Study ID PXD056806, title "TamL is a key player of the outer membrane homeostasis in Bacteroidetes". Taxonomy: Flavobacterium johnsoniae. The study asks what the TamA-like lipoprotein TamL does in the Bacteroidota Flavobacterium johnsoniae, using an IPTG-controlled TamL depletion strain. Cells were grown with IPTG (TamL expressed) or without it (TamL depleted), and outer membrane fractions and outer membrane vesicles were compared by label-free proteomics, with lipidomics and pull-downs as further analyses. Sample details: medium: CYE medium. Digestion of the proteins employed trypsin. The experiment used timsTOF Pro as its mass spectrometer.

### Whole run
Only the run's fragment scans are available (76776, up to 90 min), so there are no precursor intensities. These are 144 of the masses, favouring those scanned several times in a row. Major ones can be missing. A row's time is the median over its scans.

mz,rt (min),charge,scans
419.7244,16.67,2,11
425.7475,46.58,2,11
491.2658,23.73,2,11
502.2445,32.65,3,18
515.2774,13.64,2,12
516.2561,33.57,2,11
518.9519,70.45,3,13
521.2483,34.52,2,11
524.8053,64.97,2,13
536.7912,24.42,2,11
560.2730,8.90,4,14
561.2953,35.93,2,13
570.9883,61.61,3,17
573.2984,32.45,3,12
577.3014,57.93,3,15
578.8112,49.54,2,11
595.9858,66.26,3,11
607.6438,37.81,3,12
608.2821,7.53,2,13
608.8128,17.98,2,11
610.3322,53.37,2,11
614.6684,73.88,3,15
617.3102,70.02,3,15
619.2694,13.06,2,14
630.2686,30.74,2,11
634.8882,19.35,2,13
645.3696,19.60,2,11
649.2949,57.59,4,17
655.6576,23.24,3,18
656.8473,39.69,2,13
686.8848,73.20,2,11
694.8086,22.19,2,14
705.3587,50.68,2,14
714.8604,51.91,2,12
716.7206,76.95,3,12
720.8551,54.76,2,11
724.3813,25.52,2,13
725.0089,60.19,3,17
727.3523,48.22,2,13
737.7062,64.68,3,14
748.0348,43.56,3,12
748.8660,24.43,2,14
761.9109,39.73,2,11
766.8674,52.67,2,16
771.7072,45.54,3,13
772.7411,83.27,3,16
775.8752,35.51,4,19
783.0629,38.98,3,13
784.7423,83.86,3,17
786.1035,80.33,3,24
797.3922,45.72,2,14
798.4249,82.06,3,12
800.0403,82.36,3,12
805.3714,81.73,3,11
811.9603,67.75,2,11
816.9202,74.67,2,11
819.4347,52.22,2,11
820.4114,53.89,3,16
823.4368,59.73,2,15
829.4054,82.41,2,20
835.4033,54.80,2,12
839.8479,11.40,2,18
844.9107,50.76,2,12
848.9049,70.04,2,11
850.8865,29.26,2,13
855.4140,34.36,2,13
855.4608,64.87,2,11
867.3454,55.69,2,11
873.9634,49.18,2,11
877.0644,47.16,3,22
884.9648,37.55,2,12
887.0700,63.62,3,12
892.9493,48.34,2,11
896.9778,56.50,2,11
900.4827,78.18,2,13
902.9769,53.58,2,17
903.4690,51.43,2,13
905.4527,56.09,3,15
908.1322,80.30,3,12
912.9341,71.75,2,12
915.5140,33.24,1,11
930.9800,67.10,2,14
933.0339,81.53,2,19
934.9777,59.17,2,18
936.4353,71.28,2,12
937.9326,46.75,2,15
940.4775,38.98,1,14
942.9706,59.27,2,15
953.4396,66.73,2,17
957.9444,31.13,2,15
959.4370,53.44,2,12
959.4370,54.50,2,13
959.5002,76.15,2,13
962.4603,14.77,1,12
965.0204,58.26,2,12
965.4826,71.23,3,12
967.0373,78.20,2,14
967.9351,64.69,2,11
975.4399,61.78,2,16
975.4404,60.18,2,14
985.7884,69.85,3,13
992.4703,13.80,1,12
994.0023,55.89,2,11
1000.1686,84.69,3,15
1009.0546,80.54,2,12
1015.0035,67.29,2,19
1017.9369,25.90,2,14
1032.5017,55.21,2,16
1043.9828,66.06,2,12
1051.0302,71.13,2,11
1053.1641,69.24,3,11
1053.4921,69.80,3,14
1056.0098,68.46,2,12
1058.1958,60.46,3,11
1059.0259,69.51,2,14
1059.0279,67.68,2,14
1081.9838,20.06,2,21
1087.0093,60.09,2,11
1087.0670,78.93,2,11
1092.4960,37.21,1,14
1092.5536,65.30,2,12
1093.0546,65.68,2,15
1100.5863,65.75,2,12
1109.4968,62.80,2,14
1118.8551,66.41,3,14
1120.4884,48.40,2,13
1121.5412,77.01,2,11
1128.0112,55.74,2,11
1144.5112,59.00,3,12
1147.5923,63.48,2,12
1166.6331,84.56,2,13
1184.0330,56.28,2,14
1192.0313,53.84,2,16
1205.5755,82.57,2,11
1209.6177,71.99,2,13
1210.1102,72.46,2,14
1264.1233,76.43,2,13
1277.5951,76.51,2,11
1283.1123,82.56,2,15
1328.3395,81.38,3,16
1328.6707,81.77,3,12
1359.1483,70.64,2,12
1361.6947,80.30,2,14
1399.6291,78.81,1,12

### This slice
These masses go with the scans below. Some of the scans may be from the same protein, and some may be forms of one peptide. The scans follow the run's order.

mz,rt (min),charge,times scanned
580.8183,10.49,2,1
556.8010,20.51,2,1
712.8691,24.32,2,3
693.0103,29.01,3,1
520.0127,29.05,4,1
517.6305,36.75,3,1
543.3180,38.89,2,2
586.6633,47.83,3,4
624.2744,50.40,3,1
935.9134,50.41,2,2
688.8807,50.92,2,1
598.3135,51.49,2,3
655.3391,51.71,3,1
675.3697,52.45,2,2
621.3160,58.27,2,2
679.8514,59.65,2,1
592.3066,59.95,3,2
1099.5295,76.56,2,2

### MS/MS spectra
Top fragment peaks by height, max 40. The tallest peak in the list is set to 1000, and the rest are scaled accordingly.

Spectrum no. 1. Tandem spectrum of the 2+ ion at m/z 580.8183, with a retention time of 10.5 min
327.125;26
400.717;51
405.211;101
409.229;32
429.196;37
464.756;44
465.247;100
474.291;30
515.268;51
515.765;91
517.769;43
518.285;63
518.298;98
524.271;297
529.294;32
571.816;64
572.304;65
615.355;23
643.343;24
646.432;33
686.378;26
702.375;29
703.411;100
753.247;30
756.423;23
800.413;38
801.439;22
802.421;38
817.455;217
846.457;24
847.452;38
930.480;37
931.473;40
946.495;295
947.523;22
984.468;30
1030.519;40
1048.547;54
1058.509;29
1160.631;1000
Putative IDs:
- ITENGKLTER | very high, 99%
Peak labels: y3 405.211, y4 518.298, y6 703.411, y7 817.455, y7++ 409.229, y8 946.495, y9++ 524.271, b6 643.343, b7 756.423, y6-NH3 686.378, y7-NH3++ 400.717, y9-NH3 1030.519, y9-H2O++ 515.268, y9-NH3++ 515.765, prec-H2O++ 571.816, prec-NH3++ 572.304, prec 1160.631

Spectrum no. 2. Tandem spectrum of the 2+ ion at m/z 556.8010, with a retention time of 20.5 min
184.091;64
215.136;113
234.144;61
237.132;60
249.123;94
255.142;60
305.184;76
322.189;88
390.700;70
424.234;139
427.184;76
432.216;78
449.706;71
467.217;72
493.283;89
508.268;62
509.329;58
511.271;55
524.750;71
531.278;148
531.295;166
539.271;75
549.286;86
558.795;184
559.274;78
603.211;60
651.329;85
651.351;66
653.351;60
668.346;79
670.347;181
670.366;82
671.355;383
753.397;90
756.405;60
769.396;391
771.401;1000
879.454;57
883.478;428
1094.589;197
Putative IDs:
- EVITDIHASK | very high, 98%
Peak labels: y2 234.144, y3 305.184, y6 670.347, y7 771.401, b6 671.355, b8 879.454, y4-H2O 424.234, y7-H2O 753.397, b6-H2O 653.351, internal IHA 322.189

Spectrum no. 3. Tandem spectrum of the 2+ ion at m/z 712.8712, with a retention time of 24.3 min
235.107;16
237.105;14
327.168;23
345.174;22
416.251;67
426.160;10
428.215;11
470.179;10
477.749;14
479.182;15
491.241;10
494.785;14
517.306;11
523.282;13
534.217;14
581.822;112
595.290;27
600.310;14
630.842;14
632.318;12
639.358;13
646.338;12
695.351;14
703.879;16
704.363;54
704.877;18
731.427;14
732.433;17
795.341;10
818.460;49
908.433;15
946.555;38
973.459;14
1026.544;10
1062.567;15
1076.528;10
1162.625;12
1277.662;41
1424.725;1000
Putative IDs: unassigned

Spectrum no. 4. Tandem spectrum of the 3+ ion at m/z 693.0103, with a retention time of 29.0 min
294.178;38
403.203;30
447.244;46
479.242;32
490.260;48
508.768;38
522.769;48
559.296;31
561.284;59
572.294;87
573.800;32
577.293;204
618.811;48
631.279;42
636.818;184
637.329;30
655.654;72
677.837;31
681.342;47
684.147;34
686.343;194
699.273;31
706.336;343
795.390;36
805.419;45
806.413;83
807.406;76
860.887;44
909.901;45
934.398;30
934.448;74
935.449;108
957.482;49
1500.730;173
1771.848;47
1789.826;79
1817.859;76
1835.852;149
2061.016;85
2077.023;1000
Putative IDs:
- LKQSYHEASVEVESSDIR | very high, 99%
Peak labels: y4 490.260, y5 577.293, y6 706.336, y7 805.419, y7++ 403.203, y8 934.448, y16 1835.852, b8 957.482, b8++ 479.242, b9++ 522.769, b10++ 572.294, b11++ 636.818, b12++ 686.343, b13 1500.730, b16 1789.826, y16-H2O 1817.859, y16-NH3++ 909.901, b12-NH3++ 677.837, b16-H2O 1771.848, prec 2077.023

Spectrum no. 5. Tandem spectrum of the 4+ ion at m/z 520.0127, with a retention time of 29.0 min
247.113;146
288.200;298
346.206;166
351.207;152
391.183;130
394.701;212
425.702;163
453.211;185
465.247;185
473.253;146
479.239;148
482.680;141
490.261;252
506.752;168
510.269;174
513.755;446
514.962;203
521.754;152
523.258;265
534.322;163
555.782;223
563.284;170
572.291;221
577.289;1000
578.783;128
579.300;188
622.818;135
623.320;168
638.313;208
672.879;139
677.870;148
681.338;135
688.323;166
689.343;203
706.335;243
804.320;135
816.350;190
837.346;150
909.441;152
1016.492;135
The same neutral mass as scan 4, at another charge and at about the same time. The peaks in common include scan 4's b8++, b10++, y4, y5 and y6.
Putative IDs:
- LKQSYHEASVEVESSDIR | high, 90%
Peak labels: y2 288.200, y4 490.261, y5 577.289, y6 706.335, b8++ 479.239, b10++ 572.291, y6-H2O 688.323, y9-NH3 1016.492, b9-H2O++ 513.755, b10-H2O++ 563.284

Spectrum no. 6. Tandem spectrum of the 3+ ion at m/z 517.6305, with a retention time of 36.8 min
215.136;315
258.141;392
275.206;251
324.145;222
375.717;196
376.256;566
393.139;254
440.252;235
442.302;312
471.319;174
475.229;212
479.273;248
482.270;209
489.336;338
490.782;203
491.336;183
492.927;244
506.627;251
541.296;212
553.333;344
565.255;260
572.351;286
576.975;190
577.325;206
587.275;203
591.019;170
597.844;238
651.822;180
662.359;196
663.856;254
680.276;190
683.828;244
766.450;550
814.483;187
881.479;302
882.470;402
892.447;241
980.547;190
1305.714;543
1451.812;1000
Putative IDs:
- VKEITVDNYLTKK | very high, 99%
Peak labels: y2 275.206, y3 376.256, y4 489.336, y6 766.450, y7 881.479, y8 980.547, y8++ 490.782, y9++ 541.296, y10++ 597.844, y11++ 662.359, y12 1451.812, y8-NH3++ 482.270, y11-H2O 1305.714, b5-H2O 553.333, b8-NH3 882.470, internal DNY 393.139

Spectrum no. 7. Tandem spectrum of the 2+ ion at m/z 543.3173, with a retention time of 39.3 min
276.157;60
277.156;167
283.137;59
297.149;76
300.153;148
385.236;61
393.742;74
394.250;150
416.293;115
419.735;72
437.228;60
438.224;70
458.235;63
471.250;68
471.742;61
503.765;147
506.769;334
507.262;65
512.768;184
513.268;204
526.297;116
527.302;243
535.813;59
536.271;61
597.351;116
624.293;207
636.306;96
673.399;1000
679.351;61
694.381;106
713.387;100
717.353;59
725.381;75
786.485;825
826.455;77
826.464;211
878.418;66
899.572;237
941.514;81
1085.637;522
Putative IDs:
- DALIEQLKR | high, 90%
Peak labels: y3 416.293, y5 673.399, y6 786.485, y6++ 393.742, y7 899.572, b3 300.153, y6-NH3++ 385.236

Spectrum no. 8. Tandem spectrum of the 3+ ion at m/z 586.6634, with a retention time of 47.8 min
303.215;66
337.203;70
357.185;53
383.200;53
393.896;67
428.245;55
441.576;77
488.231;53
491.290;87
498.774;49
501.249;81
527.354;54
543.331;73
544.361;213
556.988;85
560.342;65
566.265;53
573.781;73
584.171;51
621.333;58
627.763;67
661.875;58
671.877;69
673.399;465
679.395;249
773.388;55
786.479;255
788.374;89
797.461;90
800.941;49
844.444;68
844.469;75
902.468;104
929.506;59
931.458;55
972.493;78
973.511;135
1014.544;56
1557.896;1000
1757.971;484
Against scan 7, the neutral mass is about 672.35 Da heavier. Recurring here: that scan's y5 and y6. Moved by the same mass: scan 7's b3 to 972.493 (b10 here).
Putative IDs:
- AESLSGKDALIEQLKR | very high, 99%
Peak labels: y2 303.215, y4 544.361, y5 673.399, y5++ 337.203, y6 786.479, y12++ 679.395, y14 1557.896, b5 488.231, b8 788.374, b10 972.493, b4-H2O 383.200, prec 1757.971

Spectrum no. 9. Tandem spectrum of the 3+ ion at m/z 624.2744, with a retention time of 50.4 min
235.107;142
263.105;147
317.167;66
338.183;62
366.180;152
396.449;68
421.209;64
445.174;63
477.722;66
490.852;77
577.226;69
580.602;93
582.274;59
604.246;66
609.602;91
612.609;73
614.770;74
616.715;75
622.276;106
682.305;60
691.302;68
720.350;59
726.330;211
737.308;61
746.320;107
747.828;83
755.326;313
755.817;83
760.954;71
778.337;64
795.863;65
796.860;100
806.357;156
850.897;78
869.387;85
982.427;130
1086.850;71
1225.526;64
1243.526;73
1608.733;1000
Putative IDs:
- DFVEHPQEYTSDFEK | high, 90%
Peak labels: y6 726.330, y10++ 622.276, y12++ 755.326, y13 1608.733, b2 263.105, b8 982.427, y10-H2O 1225.526, y12-H2O++ 746.320, y13-H2O++ 795.863, y14-H2O++ 869.387, b10-H2O++ 614.770, a2 235.107, internal VEH 366.180

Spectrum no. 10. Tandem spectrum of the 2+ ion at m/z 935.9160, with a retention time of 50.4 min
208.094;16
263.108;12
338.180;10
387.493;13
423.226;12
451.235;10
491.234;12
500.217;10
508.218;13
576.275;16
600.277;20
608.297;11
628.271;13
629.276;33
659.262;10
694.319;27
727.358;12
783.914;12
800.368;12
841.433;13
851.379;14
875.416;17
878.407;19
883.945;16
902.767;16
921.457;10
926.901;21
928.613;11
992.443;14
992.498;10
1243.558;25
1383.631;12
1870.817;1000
Putative IDs:
- DFVEHPQEYTSDFEK | high, 90%
Peak labels: y3 423.226, y10 1243.558, y14++ 878.407, b2 263.108, b5 628.271, prec-H2O++ 926.901, prec 1870.817

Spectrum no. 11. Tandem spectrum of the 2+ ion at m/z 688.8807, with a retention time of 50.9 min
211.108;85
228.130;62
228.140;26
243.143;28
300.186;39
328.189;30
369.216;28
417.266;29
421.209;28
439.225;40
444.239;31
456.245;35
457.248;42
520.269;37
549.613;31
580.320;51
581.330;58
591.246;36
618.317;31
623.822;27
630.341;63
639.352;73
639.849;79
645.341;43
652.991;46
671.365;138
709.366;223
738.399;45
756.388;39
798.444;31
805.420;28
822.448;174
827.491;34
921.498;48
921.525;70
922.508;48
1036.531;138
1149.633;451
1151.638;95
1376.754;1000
Putative IDs:
- VQLDVLEYNKR | very high, 99%
Peak labels: y4 580.320, y5 709.366, y6 822.448, y7 921.525, y8 1036.531, y9 1149.633, y10++ 639.352, b2 228.130, b4 456.245, y6-NH3 805.420, y10-H2O++ 630.341, b2-NH3 211.108, b4-NH3 439.225, prec 1376.754, internal NK 243.143, internal LDV 328.189, y10++ M+1 639.849

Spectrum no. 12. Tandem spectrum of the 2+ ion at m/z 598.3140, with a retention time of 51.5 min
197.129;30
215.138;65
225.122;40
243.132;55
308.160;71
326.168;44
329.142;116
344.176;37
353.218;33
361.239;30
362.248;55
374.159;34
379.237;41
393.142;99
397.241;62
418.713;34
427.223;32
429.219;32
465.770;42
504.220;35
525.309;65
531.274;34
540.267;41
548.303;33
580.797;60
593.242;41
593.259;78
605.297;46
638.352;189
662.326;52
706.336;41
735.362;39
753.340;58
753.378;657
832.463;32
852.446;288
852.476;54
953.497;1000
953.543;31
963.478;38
Putative IDs:
- EITVDNYLTK | very high, 99%
Peak labels: y3 361.239, y5 638.352, y6 753.378, y7 852.446, y8 953.497, b2 243.132, b3 344.176, y6-H2O 735.362, b2-H2O 225.122, b3-H2O 326.168, b5-H2O 540.267, a2 215.138, internal DNY 393.142

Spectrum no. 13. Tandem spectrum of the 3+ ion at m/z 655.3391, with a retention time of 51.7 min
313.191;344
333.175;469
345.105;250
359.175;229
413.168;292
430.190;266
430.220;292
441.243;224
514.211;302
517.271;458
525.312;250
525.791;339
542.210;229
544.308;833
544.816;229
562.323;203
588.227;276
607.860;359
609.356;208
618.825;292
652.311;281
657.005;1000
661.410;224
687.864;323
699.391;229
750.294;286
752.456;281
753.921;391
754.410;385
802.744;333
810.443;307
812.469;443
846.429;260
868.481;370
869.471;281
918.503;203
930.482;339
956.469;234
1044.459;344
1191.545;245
Putative IDs:
- DNDLEYKPSQIVVSTGAK | high, 90%
Peak labels: y6 562.323, y12++ 607.860, y14++ 753.921, y15++ 810.443, b3 345.105, b6 750.294, b11++ 652.311, y6-H2O 544.308, b9-H2O 1044.459, internal KPSQ 441.243

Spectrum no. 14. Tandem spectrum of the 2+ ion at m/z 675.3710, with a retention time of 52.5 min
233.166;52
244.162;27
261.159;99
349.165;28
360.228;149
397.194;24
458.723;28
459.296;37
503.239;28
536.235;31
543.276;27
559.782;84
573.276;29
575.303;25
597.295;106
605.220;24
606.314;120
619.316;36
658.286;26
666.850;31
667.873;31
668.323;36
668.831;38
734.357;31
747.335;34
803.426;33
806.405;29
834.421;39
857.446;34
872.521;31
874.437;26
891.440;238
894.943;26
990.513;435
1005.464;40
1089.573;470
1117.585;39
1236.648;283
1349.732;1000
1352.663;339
Putative IDs:
- LFVVGDLKEDSK | very high, 99%
Peak labels: y3 349.165, y5 606.314, y7 834.421, y8 891.440, y9 990.513, y10 1089.573, y11 1236.648, b2 261.159, b3 360.228, b4 459.296, b8 872.521, a2 233.166, prec-NH3++ 666.850, prec 1349.732

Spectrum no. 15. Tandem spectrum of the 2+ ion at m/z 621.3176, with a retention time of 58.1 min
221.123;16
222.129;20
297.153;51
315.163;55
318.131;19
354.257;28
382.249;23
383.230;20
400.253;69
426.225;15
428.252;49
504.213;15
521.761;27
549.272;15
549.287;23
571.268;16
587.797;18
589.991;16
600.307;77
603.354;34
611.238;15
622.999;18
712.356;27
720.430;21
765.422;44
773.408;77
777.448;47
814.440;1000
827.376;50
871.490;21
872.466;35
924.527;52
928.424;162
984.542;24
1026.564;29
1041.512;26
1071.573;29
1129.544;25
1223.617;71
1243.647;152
Putative IDs: no reliable match

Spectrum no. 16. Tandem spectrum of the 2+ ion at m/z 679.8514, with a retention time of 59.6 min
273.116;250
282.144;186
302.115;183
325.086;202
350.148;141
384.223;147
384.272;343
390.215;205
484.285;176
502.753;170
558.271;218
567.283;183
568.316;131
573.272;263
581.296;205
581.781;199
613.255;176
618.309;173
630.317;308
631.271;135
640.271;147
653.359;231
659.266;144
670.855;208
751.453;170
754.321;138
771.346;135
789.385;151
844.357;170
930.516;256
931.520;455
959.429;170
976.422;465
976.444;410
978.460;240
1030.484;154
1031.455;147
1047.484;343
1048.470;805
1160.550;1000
Putative IDs:
- VVLADNEDIWGK | high, 90%
Peak labels: y3 390.215, y8 976.444, y9 1047.484, y10 1160.550, y11++ 630.317, y8-NH3 959.429, prec-H2O++ 670.855

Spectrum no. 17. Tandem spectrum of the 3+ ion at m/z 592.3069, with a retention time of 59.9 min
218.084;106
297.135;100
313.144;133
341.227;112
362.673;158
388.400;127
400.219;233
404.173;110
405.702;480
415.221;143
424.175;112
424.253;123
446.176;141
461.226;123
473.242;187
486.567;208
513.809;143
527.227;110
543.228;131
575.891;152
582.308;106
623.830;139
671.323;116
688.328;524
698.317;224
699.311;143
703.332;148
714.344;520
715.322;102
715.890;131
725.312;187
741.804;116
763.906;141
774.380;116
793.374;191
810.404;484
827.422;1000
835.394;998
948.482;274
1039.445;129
Putative IDs:
- LNKDENLLFSQYYK | high, 90%
Peak labels: y3 473.242, y5 688.328, y6 835.394, y7 948.482, y12++ 774.380, b6 714.344, b7 827.422, b7-NH3 810.404, b7-NH3++ 405.702

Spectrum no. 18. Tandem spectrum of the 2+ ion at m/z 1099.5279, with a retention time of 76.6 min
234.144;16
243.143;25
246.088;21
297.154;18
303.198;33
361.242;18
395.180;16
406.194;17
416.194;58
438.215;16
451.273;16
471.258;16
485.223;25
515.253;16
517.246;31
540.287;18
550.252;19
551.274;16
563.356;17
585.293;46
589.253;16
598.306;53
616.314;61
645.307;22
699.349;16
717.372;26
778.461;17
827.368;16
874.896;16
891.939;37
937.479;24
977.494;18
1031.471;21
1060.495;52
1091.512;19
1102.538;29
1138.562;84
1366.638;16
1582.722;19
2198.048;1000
Putative IDs:
- NMGITVTDDISNC(+57.02)DVLFGVK | high, 90%
Peak labels: y3 303.198, y5 563.356, y8 937.479, y10 1138.562, y14 1582.722, y16++ 891.939, b2 246.088, b4 416.194, b5 517.246, b6 616.314, b7 717.372, b10 1060.495, b6-H2O 598.306, b7-H2O 699.349, prec 2198.048

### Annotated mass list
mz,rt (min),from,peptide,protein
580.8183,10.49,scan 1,ITENGKLTER,"Saccharopine dehydrogenase [NAD(+), L-lysine-forming] (A5FAH7)"
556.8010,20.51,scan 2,EVITDIHASK,Candidate alpha glycosidase Glycoside hydrolase family 13 (A5FK36)
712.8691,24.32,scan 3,unknown,-
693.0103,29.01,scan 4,LKQSYHEASVEVESSDIR,"Saccharopine dehydrogenase [NAD(+), L-lysine-forming] (A5FAH7)"
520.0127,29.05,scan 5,LKQSYHEASVEVESSDIR,"Saccharopine dehydrogenase [NAD(+), L-lysine-forming] (A5FAH7)"
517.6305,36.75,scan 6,VKEITVDNYLTKK,"Saccharopine dehydrogenase [NAD(+), L-lysine-forming] (A5FAH7)"
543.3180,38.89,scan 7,DALIEQLKR,"Saccharopine dehydrogenase [NAD(+), L-lysine-forming] (A5FAH7)"
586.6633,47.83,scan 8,AESLSGKDALIEQLKR,"Saccharopine dehydrogenase [NAD(+), L-lysine-forming] (A5FAH7)"
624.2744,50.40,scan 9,DFVEHPQEYTSDFEK,"Saccharopine dehydrogenase [NAD(+), L-lysine-forming] (A5FAH7)"
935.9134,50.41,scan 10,DFVEHPQEYTSDFEK,"Saccharopine dehydrogenase [NAD(+), L-lysine-forming] (A5FAH7)"
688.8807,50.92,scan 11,VQLDVLEYNKR,"Saccharopine dehydrogenase [NAD(+), L-lysine-forming] (A5FAH7)"
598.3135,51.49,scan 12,EITVDNYLTK,"Saccharopine dehydrogenase [NAD(+), L-lysine-forming] (A5FAH7)"
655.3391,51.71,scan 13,DNDLEYKPSQIVVSTGAK,Aminotransferase (A5FJ40)
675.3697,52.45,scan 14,LFVVGDLKEDSK,"Murein L,D-transpeptidase YcbB/YkuD (A0A1M5GY55)"
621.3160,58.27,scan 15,unknown,-
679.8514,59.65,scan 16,VVLADNEDIWGK,Metalloprotease (A0A1M5IV71)
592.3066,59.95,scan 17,LNKDENLLFSQYYK,"Murein L,D-transpeptidase YcbB/YkuD (A0A1M5GY55)"
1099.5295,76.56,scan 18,NMGITVTDDISNC(+57.02)DVLFGVK,"Saccharopine dehydrogenase [NAD(+), L-lysine-forming] (A5FAH7)"

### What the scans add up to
- Scans 1, 4, 5, 6, 7, 8, 9, 10, 11, 12 and 18: 9 peptides of Saccharopine dehydrogenase [NAD(+), L-lysine-forming] (Fjoh_4787, A5FAH7). These scans cover residues 27-44, 53-72, 157-172, 201-213, 220-230, 240-254 and 380-389 of its 400 residues.
- Scans 14 and 17: 2 peptides of Murein L,D-transpeptidase YcbB/YkuD (SAMN05444388_101617, A0A1M5GY55). These scans cover residues 190-203 and 249-260 of its 539 residues.